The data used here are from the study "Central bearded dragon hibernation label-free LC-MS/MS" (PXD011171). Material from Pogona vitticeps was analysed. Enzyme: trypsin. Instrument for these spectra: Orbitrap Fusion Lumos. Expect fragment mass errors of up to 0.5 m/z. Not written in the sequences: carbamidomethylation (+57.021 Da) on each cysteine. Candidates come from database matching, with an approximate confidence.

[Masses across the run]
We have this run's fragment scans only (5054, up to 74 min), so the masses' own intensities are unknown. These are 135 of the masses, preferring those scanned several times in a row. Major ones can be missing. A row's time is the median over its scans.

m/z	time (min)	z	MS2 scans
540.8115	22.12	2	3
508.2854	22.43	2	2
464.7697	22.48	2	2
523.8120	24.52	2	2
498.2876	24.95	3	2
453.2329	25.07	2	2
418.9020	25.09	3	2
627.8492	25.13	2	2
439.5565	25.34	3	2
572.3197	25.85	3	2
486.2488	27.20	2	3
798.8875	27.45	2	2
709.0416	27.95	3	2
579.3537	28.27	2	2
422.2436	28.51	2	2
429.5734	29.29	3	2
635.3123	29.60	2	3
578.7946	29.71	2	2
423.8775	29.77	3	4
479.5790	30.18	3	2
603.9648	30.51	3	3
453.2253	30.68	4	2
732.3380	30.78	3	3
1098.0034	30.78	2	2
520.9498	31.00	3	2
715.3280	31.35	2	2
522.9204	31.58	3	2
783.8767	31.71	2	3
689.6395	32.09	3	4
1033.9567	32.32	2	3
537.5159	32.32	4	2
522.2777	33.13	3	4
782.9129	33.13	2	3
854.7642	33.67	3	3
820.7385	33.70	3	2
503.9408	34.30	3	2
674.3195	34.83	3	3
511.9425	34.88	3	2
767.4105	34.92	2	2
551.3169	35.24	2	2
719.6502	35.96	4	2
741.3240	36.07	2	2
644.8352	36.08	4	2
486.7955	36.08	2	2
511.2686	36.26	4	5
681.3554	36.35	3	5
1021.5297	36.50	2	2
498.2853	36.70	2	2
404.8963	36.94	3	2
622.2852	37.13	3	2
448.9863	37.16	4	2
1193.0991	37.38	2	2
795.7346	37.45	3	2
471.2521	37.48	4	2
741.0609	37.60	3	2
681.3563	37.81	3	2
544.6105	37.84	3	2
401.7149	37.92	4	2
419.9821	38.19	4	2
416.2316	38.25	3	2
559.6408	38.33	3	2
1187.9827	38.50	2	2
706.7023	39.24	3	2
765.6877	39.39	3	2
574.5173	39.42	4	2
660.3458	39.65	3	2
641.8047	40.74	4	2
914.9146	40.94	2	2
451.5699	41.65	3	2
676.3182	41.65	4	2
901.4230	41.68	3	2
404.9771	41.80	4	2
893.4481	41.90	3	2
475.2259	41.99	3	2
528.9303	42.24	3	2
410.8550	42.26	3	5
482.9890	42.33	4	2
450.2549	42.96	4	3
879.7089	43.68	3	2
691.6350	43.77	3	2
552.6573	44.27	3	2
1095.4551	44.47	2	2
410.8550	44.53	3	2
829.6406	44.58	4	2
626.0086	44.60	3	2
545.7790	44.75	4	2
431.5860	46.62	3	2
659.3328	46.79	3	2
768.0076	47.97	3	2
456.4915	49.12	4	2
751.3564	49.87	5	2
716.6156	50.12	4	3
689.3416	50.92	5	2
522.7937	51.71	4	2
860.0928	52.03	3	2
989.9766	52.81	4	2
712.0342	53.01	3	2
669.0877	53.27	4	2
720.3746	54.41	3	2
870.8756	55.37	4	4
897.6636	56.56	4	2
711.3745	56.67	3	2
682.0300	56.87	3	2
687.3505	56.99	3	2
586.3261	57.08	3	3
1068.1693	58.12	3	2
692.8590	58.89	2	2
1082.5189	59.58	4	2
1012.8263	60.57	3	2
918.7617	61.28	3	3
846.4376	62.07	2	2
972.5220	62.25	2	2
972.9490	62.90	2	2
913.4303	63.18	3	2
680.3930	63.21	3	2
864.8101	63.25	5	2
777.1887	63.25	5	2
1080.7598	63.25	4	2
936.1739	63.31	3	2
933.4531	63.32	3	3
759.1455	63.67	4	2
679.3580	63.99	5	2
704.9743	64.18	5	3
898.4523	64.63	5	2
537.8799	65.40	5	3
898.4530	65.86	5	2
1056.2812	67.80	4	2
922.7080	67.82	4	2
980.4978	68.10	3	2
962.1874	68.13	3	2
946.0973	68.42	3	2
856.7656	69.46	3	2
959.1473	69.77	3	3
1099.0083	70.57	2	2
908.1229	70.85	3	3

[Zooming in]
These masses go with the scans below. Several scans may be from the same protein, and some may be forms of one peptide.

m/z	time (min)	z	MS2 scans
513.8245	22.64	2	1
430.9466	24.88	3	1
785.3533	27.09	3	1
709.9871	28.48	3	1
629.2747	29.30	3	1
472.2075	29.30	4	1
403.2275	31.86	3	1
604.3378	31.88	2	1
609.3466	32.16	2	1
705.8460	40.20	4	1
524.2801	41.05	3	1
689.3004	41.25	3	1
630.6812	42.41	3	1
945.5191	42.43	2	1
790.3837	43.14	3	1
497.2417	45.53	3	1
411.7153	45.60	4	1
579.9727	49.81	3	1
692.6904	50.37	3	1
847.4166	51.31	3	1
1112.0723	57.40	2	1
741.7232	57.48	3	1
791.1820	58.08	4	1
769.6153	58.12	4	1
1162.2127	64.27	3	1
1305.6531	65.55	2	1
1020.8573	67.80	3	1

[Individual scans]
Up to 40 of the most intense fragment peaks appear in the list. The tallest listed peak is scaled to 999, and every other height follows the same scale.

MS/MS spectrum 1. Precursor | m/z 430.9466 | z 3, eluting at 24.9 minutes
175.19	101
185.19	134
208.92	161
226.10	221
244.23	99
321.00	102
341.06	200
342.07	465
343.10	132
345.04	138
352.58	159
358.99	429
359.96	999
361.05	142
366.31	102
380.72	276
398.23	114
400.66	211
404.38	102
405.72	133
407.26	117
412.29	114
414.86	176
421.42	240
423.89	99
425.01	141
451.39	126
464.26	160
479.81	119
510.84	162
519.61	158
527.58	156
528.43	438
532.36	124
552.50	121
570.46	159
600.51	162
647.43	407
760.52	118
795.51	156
ID: AAKPKPKPKTPK (confidence 0.90)
From: Histone H1.2-like (LOC110088264, A0A6J0V3M5)
Matched peaks: 244.23 [y2], 345.04 [y3], 570.46 [y5], 795.51 [y7], 398.23 [y7++], 510.84 [y9++], 226.10 [y2-H2O], 425.01 [precursor-H2O+++]

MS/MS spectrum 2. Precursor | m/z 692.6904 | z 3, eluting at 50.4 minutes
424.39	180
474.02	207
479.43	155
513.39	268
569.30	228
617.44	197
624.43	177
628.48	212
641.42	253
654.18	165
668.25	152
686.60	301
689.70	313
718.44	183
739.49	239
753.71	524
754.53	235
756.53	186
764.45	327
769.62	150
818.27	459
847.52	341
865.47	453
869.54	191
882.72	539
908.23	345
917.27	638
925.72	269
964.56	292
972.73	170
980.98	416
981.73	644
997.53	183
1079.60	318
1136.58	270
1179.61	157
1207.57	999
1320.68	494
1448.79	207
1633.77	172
ID: RVMTEFTVDGAIQGQKAQP (confidence 0.99)
From: NHS-like protein 2 isoform X1 (NHSL2, A0ABM5EW29)
Matched peaks: 628.48 [y6], 756.53 [y7], 869.54 [y8], 997.53 [y10], 617.44 [b5], 764.45 [b6], 865.47 [b7], 964.56 [b8], 1079.60 [b9], 1136.58 [b10], 1207.57 [b11], 1320.68 [b12], 1448.79 [b13], 753.71 [b14++], 1633.77 [b15], 917.27 [b17++], 980.98 [b18++], 739.49 [y7-NH3], 847.52 [b7-H2O], 424.39 [b7-H2O++], 908.23 [b17-H2O++], 1179.61 [a11], 686.60 [precursor-H2O+++]

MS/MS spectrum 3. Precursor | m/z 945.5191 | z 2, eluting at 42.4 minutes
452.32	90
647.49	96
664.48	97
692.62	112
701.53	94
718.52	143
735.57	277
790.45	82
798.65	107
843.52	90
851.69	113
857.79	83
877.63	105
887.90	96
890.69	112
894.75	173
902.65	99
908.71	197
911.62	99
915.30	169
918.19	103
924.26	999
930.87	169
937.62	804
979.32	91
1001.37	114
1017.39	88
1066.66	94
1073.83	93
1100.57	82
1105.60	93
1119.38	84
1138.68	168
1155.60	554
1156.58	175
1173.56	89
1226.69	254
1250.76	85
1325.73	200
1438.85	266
ID: TGHRIVAPPGGRSNITSLG (confidence 0.90)
From: Dihydropyrimidinase-related protein 1 isoform X1 (CRMP1, A0ABM5GHC8)
Matched peaks: 1155.60 [y12], 1226.69 [y13], 1325.73 [y14], 1438.85 [y15], 452.32 [b4], 664.48 [b6], 735.57 [b7], 851.69 [b17++], 647.49 [b6-NH3], 718.52 [b7-NH3], 911.62 [b9-H2O], 1156.58 [y12 M+1]

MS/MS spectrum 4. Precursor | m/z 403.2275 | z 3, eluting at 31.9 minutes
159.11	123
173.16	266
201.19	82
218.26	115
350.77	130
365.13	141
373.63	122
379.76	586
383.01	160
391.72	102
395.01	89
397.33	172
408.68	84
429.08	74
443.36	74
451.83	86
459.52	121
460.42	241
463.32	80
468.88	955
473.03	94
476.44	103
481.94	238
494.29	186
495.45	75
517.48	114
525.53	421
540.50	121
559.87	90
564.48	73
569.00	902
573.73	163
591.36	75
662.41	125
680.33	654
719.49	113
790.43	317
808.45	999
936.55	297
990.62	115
ID: ASIKKGEEFAK (confidence 0.99)
From: Malate dehydrogenase (MDH2, A0ABM5EMH6)
Matched peaks: 218.26 [y2], 365.13 [y3], 494.29 [y4], 680.33 [y6], 808.45 [y7], 936.55 [y8], 468.88 [y8++], 525.53 [y9++], 350.77 [y9+++], 569.00 [y10++], 379.76 [y10+++], 159.11 [b2], 990.62 [b9], 559.87 [y10-H2O++], 397.33 [precursor-H2O+++], 495.45 [y4 M+1]

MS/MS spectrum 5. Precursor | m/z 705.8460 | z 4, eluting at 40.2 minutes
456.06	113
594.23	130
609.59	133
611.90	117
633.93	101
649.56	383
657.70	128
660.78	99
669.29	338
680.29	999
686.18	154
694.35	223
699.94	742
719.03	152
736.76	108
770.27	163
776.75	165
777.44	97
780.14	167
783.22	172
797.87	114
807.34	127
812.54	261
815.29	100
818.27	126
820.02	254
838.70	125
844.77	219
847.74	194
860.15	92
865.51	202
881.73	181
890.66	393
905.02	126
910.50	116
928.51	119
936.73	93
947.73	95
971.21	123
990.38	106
ID: NLHQSNFSLSGAQVDDNNPRRTGHR (confidence 0.99)
From: Dihydropyrimidinase-related protein 1 isoform X1 (CRMP1, A0ABM5GHC8)
Matched peaks: 669.29 [y11++], 719.03 [y12++], 783.22 [y13++], 890.66 [y16++], 694.35 [b6], 928.51 [b8], 910.50 [b8-H2O], 818.27 [y14++ or b22+++]

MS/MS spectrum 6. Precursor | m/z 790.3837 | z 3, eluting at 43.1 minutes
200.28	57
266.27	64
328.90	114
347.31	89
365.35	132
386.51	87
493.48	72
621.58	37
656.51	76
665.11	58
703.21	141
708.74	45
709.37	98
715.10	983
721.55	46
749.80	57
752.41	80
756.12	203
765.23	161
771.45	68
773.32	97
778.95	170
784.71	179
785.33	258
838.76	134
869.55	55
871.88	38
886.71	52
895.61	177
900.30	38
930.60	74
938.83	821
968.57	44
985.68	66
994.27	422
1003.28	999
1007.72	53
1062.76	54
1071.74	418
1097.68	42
ID: NLHQSNFSLSGAQVDDNNPRR (confidence 0.99)
From: Dihydropyrimidinase-related protein 1 isoform X1 (CRMP1, A0ABM5GHC8)
Matched peaks: 656.51 [y5], 328.90 [y5++], 771.45 [y6], 386.51 [y6++], 985.68 [y8], 621.58 [y11++], 665.11 [y12++], 721.55 [y13++], 765.23 [y14++], 838.76 [y15++], 895.61 [y16++], 938.83 [y17++], 1003.28 [y18++], 1071.74 [y19++], 715.10 [y19+++], 365.35 [b3], 869.55 [y7-NH3], 968.57 [y8-NH3], 756.12 [y14-H2O++], 994.27 [y18-H2O++], 1062.76 [y19-H2O++], 347.31 [b3-H2O], 200.28 [a2], 784.71 [precursor-H2O+++]

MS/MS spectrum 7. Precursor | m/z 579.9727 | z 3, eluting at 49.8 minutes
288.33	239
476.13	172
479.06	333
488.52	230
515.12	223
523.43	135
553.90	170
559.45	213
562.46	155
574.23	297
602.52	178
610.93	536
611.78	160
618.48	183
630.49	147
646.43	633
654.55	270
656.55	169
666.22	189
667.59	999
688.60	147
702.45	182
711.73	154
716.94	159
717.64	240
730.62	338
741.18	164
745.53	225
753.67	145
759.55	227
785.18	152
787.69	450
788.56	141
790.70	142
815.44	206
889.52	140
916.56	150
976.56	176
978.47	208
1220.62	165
ID: GTFVIDESTGEVKVTR (confidence 0.99)
From: Cadherin-13 (CDH13, A0A6J0UAB1)
Matched peaks: 602.52 [y5], 889.52 [y8], 976.56 [y9], 1220.62 [y11], 610.93 [y11++], 667.59 [y12++], 716.94 [y13++], 790.70 [y14++], 476.13 [b9++], 618.48 [b12++], 574.23 [precursor-H2O+++]

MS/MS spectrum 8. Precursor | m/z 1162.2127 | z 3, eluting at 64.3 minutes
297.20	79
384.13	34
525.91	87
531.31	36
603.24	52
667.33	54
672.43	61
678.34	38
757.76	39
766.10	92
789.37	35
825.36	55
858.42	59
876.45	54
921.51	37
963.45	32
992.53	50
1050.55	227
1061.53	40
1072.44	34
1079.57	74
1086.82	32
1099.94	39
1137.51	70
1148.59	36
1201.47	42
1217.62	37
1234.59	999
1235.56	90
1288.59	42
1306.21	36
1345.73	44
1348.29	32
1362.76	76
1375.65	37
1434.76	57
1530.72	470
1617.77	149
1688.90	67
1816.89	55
ID: WDTEAWSPVESPSPVGAASPAQPSPGAFFCPVR (confidence 0.99)
From: NHS-like protein 2 isoform X1 (NHSL2, A0ABM5EW29)
Matched peaks: 531.31 [y4], 678.34 [y5], 825.36 [y6], 1050.55 [y9], 525.91 [y9++], 1137.51 [y10], 1234.59 [y11], 1362.76 [y12], 1530.72 [y14], 766.10 [y14++], 1617.77 [y15], 1688.90 [y16], 1816.89 [y18], 603.24 [b5], 789.37 [b6], 876.45 [b7], 1072.44 [b9], 1201.47 [b10], 1288.59 [b11], 1217.62 [y11-NH3], 1345.73 [y12-NH3], 858.42 [b7-H2O], 1235.56 [y11 M+1]

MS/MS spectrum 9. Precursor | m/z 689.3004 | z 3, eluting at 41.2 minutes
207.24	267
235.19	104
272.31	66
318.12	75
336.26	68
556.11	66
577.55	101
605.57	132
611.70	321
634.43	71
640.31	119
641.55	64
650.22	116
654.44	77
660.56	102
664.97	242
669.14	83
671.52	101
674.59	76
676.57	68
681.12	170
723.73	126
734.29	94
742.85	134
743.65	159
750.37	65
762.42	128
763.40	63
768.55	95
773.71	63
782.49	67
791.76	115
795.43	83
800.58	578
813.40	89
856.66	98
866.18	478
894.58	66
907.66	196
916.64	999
ID: SFTMDDASKYNGDTDRSR (confidence 0.90)
From: LIM domain only protein 7 isoform X1 (LMO7, A0A6J0SS07)
Matched peaks: 634.43 [y5], 742.85 [y13++], 800.58 [y14++], 866.18 [y15++], 916.64 [y16++], 611.70 [y16+++], 660.56 [y17+++], 235.19 [b2], 336.26 [b3], 318.12 [b3-H2O], 750.37 [b7-H2O], 207.24 [a2], 650.22 [y11++ or b12-H2O++]

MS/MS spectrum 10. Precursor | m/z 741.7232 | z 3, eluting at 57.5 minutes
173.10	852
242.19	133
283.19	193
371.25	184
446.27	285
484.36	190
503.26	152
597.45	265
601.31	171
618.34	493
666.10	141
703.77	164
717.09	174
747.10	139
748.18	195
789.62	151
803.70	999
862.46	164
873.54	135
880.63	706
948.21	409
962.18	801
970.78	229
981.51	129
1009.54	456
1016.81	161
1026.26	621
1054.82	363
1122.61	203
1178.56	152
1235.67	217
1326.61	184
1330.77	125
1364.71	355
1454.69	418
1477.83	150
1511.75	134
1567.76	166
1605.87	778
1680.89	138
ID: LKELIFEETARFQPGYQGP (confidence 0.99)
From: Mitogen-activated protein kinase (MAPK3, A0A6J0U5L5)
Matched peaks: 173.10 [y2], 618.34 [y6], 242.19 [b2], 371.25 [b3], 484.36 [b4], 597.45 [b5], 873.54 [b7], 1330.77 [b11], 666.10 [b11++], 1477.83 [b12], 1605.87 [b13], 803.70 [b13++], 880.63 [b15++], 962.18 [b16++], 1026.26 [b17++], 1054.82 [b18++], 283.19 [y3-H2O], 446.27 [y4-H2O], 503.26 [y5-H2O], 601.31 [y6-NH3]

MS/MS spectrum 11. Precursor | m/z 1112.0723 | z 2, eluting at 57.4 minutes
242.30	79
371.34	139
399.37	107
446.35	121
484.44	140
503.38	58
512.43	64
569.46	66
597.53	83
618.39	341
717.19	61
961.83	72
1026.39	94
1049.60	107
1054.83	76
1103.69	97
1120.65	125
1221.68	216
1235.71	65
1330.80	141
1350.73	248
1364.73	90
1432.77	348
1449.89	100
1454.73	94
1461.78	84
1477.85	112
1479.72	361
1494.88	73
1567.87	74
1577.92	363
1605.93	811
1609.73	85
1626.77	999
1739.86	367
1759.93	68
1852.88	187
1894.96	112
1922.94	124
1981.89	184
Same neutral mass as scan 10, at another charge and at about the same time. Recurring here: that scan's b4, b5, b11, b12, b13, b17++, b18++ and y6.
ID: LKELIFEETARFQPGYQGP (confidence 0.99)
From: Mitogen-activated protein kinase (MAPK3, A0A6J0U5L5)
Matched peaks: 618.39 [y6], 1049.60 [y9], 1120.65 [y10], 1221.68 [y11], 1350.73 [y12], 1479.72 [y13], 1626.77 [y14], 1739.86 [y15], 1852.88 [y16], 1981.89 [y17], 242.30 [b2], 371.34 [b3], 484.44 [b4], 597.53 [b5], 1103.69 [b9], 1330.80 [b11], 1477.85 [b12], 1605.93 [b13], 1759.93 [b15], 1922.94 [b16], 1026.39 [b17++], 1054.83 [b18++], 446.35 [y4-H2O], 503.38 [y5-H2O], 1461.78 [y13-H2O], 1609.73 [y14-NH3], 569.46 [a5], 1449.89 [a12], 1577.92 [a13]

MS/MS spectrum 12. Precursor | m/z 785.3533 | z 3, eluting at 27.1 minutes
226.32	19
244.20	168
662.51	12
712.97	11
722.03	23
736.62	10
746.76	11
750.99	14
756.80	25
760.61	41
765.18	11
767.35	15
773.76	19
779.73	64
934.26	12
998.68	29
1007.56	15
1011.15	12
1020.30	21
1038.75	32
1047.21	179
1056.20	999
ID: no reliable match

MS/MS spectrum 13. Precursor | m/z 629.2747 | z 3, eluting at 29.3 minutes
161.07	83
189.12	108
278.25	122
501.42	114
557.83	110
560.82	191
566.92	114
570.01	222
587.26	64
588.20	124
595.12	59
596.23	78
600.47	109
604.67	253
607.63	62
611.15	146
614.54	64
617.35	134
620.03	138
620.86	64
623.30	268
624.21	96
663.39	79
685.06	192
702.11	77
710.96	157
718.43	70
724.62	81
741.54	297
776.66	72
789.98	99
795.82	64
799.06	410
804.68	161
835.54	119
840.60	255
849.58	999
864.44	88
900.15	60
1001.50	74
ID: STTDLDDHHSNRNDMK (confidence 0.99)
From: LIM domain only protein 7 isoform X1 (LMO7, A0A6J0SS07)
Matched peaks: 278.25 [y2], 663.39 [y5], 864.44 [y7], 1001.50 [y8], 501.42 [y8++], 570.01 [y9++], 685.06 [y11++], 741.54 [y12++], 799.06 [y13++], 849.58 [y14++], 566.92 [y14+++], 900.15 [y15++], 600.47 [y15+++], 189.12 [b2], 804.68 [b14++], 789.98 [y13-H2O++], 840.60 [y14-H2O++], 795.82 [b14-H2O++], 161.07 [a2], 560.82 [y9-H2O++ or y14-H2O+++], 623.30 [precursor-H2O+++]

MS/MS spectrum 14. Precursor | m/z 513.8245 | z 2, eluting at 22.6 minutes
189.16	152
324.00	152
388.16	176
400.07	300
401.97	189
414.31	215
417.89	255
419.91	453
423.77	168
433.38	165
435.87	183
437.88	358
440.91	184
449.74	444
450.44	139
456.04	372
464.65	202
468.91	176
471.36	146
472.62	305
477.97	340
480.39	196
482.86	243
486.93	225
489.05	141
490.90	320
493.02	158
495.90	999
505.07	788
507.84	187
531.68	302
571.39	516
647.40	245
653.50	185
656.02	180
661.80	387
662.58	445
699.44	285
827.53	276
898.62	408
ID: KAKKPAAGGAK (confidence 0.98)
From: Histone H1.2-like (LOC110088264, A0A6J0V3M5)
Matched peaks: 571.39 [y7], 699.44 [y8], 827.53 [y9], 414.31 [y9++], 898.62 [y10], 449.74 [y10++], 505.07 [precursor-H2O++]

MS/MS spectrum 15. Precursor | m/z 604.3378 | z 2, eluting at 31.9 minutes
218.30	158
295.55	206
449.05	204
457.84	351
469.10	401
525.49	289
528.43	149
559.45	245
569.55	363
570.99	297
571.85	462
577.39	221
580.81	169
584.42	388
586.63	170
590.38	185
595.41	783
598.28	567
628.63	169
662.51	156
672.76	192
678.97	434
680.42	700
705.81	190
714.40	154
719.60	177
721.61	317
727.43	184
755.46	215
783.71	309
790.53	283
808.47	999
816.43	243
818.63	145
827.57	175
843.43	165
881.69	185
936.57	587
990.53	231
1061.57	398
The same neutral mass as scan 4, at another charge and at about the same time. Recurring here: scan 4's b9, y2, y6, y7, y8, y8++ and y9++.
ID: ASIKKGEEFAK (confidence 0.99)
From: Malate dehydrogenase (MDH2, A0ABM5EMH6)
Matched peaks: 218.30 [y2], 680.42 [y6], 808.47 [y7], 936.57 [y8], 469.10 [y8++], 525.49 [y9++], 528.43 [b5], 714.40 [b7], 843.43 [b8], 990.53 [b9], 1061.57 [b10], 790.53 [y7-H2O], 595.41 [precursor-H2O++]

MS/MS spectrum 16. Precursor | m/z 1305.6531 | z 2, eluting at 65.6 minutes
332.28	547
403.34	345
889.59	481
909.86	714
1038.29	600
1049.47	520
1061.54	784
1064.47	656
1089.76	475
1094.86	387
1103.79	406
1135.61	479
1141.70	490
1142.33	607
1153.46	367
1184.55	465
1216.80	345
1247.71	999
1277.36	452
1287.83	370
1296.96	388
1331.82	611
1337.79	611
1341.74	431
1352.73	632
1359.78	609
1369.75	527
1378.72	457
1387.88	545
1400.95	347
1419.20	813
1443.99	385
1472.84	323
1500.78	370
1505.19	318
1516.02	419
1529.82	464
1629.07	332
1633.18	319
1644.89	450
ID: AFLAAGDKDGDGKIGIDEFATLVAES (confidence 0.90)
From: Parvalbumin (PVALB, A0A6J0T480)
Matched peaks: 332.28 [b3], 403.34 [b4], 889.59 [b9], 1061.54 [b11], 1359.78 [b14], 1529.82 [b16], 1644.89 [b17], 1103.79 [b22++], 1341.74 [b14-H2O], 1296.96 [precursor-H2O++]

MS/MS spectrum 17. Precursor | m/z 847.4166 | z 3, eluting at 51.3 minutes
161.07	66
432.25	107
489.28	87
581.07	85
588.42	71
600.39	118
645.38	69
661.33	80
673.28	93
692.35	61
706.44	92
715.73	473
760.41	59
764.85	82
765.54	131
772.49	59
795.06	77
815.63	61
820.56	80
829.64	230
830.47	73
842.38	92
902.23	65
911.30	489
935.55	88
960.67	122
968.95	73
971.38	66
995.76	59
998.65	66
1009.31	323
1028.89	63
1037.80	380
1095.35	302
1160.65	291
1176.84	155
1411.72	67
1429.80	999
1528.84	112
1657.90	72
ID: GMYDGPVYEVPATPKYATPAPSTK (confidence 0.99)
From: Dihydropyrimidinase-related protein 1 isoform X1 (CRMP1, A0ABM5GHC8)
Matched peaks: 432.25 [y4], 600.39 [y6], 772.49 [y8], 935.55 [y9], 1160.65 [y11], 581.07 [y11++], 1429.80 [y14], 715.73 [y14++], 1528.84 [y15], 764.85 [y15++], 1657.90 [y16], 829.64 [y16++], 911.30 [y17++], 960.67 [y18++], 1009.31 [y19++], 673.28 [y19+++], 1037.80 [y20++], 1095.35 [y21++], 1176.84 [y22++], 1411.72 [y14-H2O], 706.44 [y14-H2O++], 820.56 [y16-H2O++], 902.23 [y17-H2O++], 161.07 [a2]

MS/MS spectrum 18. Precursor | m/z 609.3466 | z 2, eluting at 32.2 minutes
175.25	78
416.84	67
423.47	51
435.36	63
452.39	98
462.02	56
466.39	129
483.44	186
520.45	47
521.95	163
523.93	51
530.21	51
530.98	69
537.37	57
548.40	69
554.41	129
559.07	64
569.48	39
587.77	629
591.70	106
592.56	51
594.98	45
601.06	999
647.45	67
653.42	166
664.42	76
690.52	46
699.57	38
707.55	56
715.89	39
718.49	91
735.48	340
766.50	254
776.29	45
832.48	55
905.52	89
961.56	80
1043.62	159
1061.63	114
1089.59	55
Against scan 3, the neutral mass is about 672.35 Da lighter. The peaks in common include scan 3's b4, b6 and b7. Moved by the same mass: scan 3's y12 to 483.44 (y5 here), y13 to 554.41 (y6 here), y14 to 653.42 (y7 here), y15 to 766.50 (y8 here).
ID: TGHRIVAPPGGR (confidence 0.99)
From: Dihydropyrimidinase-related protein 1 isoform X1 (CRMP1, A0ABM5GHC8)
Matched peaks: 175.25 [y1], 483.44 [y5], 554.41 [y6], 653.42 [y7], 766.50 [y8], 462.02 [y9++], 559.07 [y11++], 452.39 [b4], 664.42 [b6], 735.48 [b7], 832.48 [b8], 1043.62 [b11], 905.52 [y9-NH3], 435.36 [b4-NH3], 548.40 [b5-NH3], 647.45 [b6-NH3], 718.49 [b7-NH3], 707.55 [a7]

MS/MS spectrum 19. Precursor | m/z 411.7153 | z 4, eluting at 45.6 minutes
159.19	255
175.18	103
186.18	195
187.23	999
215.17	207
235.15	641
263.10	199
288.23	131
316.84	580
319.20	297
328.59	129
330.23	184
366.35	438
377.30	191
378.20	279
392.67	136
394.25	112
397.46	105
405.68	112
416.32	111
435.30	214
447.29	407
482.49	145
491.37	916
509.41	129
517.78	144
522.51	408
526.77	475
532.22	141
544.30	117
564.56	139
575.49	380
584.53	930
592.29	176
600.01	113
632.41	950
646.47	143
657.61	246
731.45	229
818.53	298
ID: TIDFDAYSVGKKGSR (confidence 0.99)
From: Dihydropyrimidinase-related protein 1 isoform X1 (CRMP1, A0ABM5GHC8)
Matched peaks: 175.18 [y1], 319.20 [y3], 447.29 [y4], 575.49 [y5], 288.23 [y5++], 632.41 [y6], 316.84 [y6++], 731.45 [y7], 366.35 [y7++], 818.53 [y8], 491.37 [y9++], 526.77 [y10++], 584.53 [y11++], 215.17 [b2], 330.23 [b3], 592.29 [b5], 482.49 [y9-H2O++], 517.78 [y10-H2O++], 187.23 [a2]

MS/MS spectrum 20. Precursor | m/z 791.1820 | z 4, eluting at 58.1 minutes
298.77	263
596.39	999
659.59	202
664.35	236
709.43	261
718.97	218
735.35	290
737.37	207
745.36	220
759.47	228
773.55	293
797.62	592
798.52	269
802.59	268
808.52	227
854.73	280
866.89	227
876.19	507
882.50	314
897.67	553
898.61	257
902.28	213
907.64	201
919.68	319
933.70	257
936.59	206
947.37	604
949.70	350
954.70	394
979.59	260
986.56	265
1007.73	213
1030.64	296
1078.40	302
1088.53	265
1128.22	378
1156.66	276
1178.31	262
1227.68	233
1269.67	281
ID: AEVKGFLGPEQLPDSLKGCEVVVIPAGVPR (confidence 0.90)
From: Malate dehydrogenase (MDH2, A0ABM5EMH6)
Matched peaks: 596.39 [y6], 298.77 [y6++], 709.43 [y7], 808.52 [y8], 907.64 [y9], 797.62 [y15++], 947.37 [y18++], 745.36 [b7], 802.59 [b8], 1156.66 [b11], 1269.67 [b12], 1078.40 [b20++], 1128.22 [b21++], 882.50 [b9-NH3]

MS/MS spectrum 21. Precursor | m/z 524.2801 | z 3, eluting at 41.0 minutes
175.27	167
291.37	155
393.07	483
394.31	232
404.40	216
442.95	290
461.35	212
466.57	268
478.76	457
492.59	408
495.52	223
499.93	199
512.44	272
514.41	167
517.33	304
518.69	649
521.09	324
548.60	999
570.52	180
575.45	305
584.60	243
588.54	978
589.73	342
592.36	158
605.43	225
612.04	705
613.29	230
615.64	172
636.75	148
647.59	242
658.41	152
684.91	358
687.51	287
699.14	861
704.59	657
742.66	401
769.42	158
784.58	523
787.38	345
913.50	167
ID: SSSMHKEPVALLGSK (confidence 0.99)
From: LIM domain only protein 7 isoform X1 (LMO7, A0A6J0SS07)
Matched peaks: 404.40 [y4], 517.33 [y5], 588.54 [y6], 687.51 [y7], 784.58 [y8], 913.50 [y9], 699.14 [y13++], 466.57 [y13+++], 742.66 [y14++], 495.52 [y14+++], 658.41 [b6], 787.38 [b7], 442.95 [b8++], 492.59 [b9++], 584.60 [b11++], 512.44 [y10-H2O++], 769.42 [b7-H2O], 575.45 [b11-H2O++], 393.07 [y8++ or b4], 589.73 [y6 M+1]

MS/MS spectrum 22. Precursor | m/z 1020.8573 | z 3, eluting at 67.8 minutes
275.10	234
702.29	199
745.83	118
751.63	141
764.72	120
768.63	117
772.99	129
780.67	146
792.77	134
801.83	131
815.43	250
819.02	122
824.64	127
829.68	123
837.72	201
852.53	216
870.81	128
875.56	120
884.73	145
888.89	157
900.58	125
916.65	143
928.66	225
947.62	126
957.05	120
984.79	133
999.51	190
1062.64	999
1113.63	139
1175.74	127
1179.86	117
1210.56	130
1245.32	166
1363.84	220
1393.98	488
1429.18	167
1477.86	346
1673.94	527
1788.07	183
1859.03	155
ID: NCPEAMICIIANPVNSTIPITSEIFKK (confidence 0.90)
From: Malate dehydrogenase (MDH2, A0ABM5EMH6)
Matched peaks: 751.63 [y6], 852.53 [y7], 1062.64 [y9], 1175.74 [y10], 1363.84 [y12], 1477.86 [y13], 1673.94 [y15], 837.72 [y15++], 1788.07 [y16], 1859.03 [y17], 1179.86 [y21++], 1245.32 [y22++], 275.10 [b2], 792.77 [b14++], 947.62 [y8-H2O], 1393.98 [y25++ or b25++]

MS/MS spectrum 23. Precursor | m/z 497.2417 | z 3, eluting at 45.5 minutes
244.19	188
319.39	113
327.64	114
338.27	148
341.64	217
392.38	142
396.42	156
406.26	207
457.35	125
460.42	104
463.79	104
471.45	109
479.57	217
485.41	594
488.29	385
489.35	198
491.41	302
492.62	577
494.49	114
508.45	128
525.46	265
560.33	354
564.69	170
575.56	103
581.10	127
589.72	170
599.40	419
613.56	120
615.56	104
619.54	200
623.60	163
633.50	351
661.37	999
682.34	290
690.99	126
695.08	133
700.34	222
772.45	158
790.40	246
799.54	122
ID: HSLFNTETAMNPK (confidence 0.99)
From: NHS-like protein 2 isoform X1 (NHSL2, A0ABM5EW29)
Matched peaks: 244.19 [y2], 560.33 [y5], 661.37 [y6], 790.40 [y7], 633.50 [y11++], 338.27 [b3], 485.41 [b4], 599.40 [b5], 700.34 [b6], 772.45 [y7-H2O], 682.34 [b6-H2O], 406.26 [b7-H2O++], 491.41 [precursor-H2O+++]

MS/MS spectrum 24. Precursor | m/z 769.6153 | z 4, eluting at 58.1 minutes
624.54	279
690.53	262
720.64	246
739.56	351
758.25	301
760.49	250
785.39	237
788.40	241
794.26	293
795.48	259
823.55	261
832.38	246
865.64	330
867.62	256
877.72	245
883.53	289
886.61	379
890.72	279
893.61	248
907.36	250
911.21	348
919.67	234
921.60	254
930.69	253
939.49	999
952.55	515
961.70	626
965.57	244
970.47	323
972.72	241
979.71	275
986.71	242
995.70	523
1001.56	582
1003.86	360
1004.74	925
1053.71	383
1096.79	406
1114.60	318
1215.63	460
ID: QKYGGMFASVEGAYENKTIDFDAYSVGK (confidence 0.90)
From: Dihydropyrimidinase-related protein 1 isoform X1 (CRMP1, A0ABM5GHC8)
Matched peaks: 624.54 [y6], 739.56 [y7], 886.61 [y8], 1001.56 [y9], 1114.60 [y10], 1215.63 [y11], 794.26 [y14++], 911.21 [y16++], 939.49 [y17++], 1003.86 [y18++], 1053.71 [y19++], 883.53 [b8], 970.47 [b9], 972.72 [b18-H2O++]

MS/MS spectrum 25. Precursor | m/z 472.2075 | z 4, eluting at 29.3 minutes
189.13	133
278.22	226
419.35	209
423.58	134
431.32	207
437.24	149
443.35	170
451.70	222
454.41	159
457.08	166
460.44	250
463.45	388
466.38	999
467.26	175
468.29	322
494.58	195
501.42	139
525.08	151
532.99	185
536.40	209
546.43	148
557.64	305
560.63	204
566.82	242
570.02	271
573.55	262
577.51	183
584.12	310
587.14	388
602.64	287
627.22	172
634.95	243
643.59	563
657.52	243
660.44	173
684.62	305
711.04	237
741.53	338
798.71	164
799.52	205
Same neutral mass as scan 13, in a different charge state and at about the same time. The peaks in common include that scan's b2, y2, y8++, y9++, y11++, y12++, y13++ and y14+++.
ID: STTDLDDHHSNRNDMK (confidence 0.99)
From: LIM domain only protein 7 isoform X1 (LMO7, A0A6J0SS07)
Matched peaks: 278.22 [y2], 501.42 [y8++], 570.02 [y9++], 627.22 [y10++], 684.62 [y11++], 457.08 [y11+++], 741.53 [y12++], 798.71 [y13++], 566.82 [y14+++], 189.13 [b2], 443.35 [b8++], 546.43 [b10-H2O++]

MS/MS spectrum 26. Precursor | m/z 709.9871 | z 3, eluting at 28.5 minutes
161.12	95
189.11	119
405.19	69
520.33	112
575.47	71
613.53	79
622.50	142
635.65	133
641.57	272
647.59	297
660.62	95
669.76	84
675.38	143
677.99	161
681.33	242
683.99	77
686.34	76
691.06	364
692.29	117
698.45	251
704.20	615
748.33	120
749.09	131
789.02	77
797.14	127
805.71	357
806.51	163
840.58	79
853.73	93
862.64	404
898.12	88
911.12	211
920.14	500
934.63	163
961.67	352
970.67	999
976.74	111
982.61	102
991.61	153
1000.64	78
Compared with scan 13, this peptide measures about 242.14 Da heavier. Shared peaks include that scan's b2. Shifted by that mass, divided by the ion's charge: that scan's y2 to 520.33 (y4 here), y8++ to 622.50 (y10++ here), y9++ to 691.06 (y11++ here), y11++ to 805.71 (y13++ here), y12++ to 862.64 (y14++ here).
ID: STTDLDDHHSNRNDMKNK (confidence 0.99)
From: LIM domain only protein 7 isoform X1 (LMO7, A0A6J0SS07)
Matched peaks: 520.33 [y4], 622.50 [y10++], 691.06 [y11++], 805.71 [y13++], 862.64 [y14++], 575.47 [y14+++], 920.14 [y15++], 970.67 [y16++], 647.59 [y16+++], 189.11 [b2], 405.19 [b4], 934.63 [b16++], 991.61 [b17++], 911.12 [y15-H2O++], 961.67 [y16-H2O++], 982.61 [b17-H2O++], 161.12 [a2], 681.33 [b12-H2O++ or y17+++], 748.33 [b7 or y12++], 704.20 [precursor-H2O+++]

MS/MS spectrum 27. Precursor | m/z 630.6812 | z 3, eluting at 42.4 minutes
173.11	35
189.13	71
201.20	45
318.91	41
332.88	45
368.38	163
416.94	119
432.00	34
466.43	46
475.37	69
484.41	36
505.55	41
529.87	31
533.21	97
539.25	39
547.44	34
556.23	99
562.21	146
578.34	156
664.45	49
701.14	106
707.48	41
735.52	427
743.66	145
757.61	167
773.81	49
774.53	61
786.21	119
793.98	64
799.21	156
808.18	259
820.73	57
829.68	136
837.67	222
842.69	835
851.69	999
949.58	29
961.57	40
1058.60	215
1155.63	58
Same neutral mass as scan 3, at another charge and at about the same time. Shared peaks include scan 3's b6, b7, b17++ and y12.
ID: TGHRIVAPPGGRSNITSLG (confidence 0.90)
From: Dihydropyrimidinase-related protein 1 isoform X1 (CRMP1, A0ABM5GHC8)
Matched peaks: 189.13 [y2], 961.57 [y10], 1058.60 [y11], 529.87 [y11++], 1155.63 [y12], 664.45 [b6], 332.88 [b6++], 735.52 [b7], 368.38 [b7++], 416.94 [b8++], 701.14 [b14++], 757.61 [b15++], 808.18 [b16++], 851.69 [b17++], 547.44 [b5-H2O], 799.21 [b16-H2O++], 842.69 [b17-H2O++], 707.48 [a7], 578.34 [y12++ or y17+++]

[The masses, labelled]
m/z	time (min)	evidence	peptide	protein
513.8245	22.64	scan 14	KAKKPAAGGAK	Histone H1.2-like (A0A6J0V3M5)
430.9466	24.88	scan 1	AAKPKPKPKTPK	Histone H1.2-like (A0A6J0V3M5)
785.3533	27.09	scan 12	unassigned	-
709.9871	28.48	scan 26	STTDLDDHHSNRNDMKNK	LMO7
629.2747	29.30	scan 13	STTDLDDHHSNRNDMK	LMO7
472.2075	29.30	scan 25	STTDLDDHHSNRNDMK	LMO7
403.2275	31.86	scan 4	ASIKKGEEFAK	MDH2
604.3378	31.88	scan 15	ASIKKGEEFAK	MDH2
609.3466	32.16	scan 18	TGHRIVAPPGGR	CRMP1
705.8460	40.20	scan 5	NLHQSNFSLSGAQVDDNNPRRTGHR	CRMP1
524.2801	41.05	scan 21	SSSMHKEPVALLGSK	LMO7
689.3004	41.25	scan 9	SFTMDDASKYNGDTDRSR	LMO7
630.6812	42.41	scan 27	TGHRIVAPPGGRSNITSLG	CRMP1
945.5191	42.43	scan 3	TGHRIVAPPGGRSNITSLG	CRMP1
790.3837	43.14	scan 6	NLHQSNFSLSGAQVDDNNPRR	CRMP1
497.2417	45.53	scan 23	HSLFNTETAMNPK	NHSL2
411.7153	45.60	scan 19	TIDFDAYSVGKKGSR	CRMP1
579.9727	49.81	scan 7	GTFVIDESTGEVKVTR	CDH13
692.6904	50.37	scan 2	RVMTEFTVDGAIQGQKAQP	NHSL2
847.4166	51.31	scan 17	GMYDGPVYEVPATPKYATPAPSTK	CRMP1
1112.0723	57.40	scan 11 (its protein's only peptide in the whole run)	LKELIFEETARFQPGYQGP	MAPK3 (rests on one peptide)
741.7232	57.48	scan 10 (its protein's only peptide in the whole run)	LKELIFEETARFQPGYQGP	MAPK3 (rests on one peptide)
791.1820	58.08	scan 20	AEVKGFLGPEQLPDSLKGCEVVVIPAGVPR	MDH2
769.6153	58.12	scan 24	QKYGGMFASVEGAYENKTIDFDAYSVGK	CRMP1
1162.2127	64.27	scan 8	WDTEAWSPVESPSPVGAASPAQPSPGAFFCPVR	NHSL2
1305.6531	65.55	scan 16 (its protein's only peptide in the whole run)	AFLAAGDKDGDGKIGIDEFATLVAES	PVALB (rests on one peptide)
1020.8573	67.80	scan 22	NCPEAMICIIANPVNSTIPITSEIFKK	MDH2

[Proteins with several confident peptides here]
- Scans 1 and 14: 2 peptides of Histone H1.2-like (LOC110088264, A0A6J0V3M5). These scans cover residues 154-164 and 202-213 of its 227 residues.
- Scans 2, 8 and 23: 3 peptides of NHS-like protein 2 isoform X1 (NHSL2, A0ABM5EW29). These scans cover residues 266-278, 908-940 and 1176-1194 of its 1194 residues.
- Scans 3, 5, 6, 17, 18, 19, 24 and 27: 7 peptides of Dihydropyrimidinase-related protein 1 isoform X1 (CRMP1, A0ABM5GHC8). These scans cover residues 30-61, 611-634 and 647-686 of its 686 residues.
- Scans 4, 15, 20 and 22: 3 peptides of Malate dehydrogenase (MDH2, A0ABM5EMH6). These scans cover residues 75-104, 131-157 and 325-335 of its 338 residues.
- Scans 9, 13, 21, 25 and 26: 4 peptides of LIM domain only protein 7 isoform X1 (LMO7, A0A6J0SS07). These scans cover residues 941-958, 1475-1492 and 1544-1558 of its 1740 residues.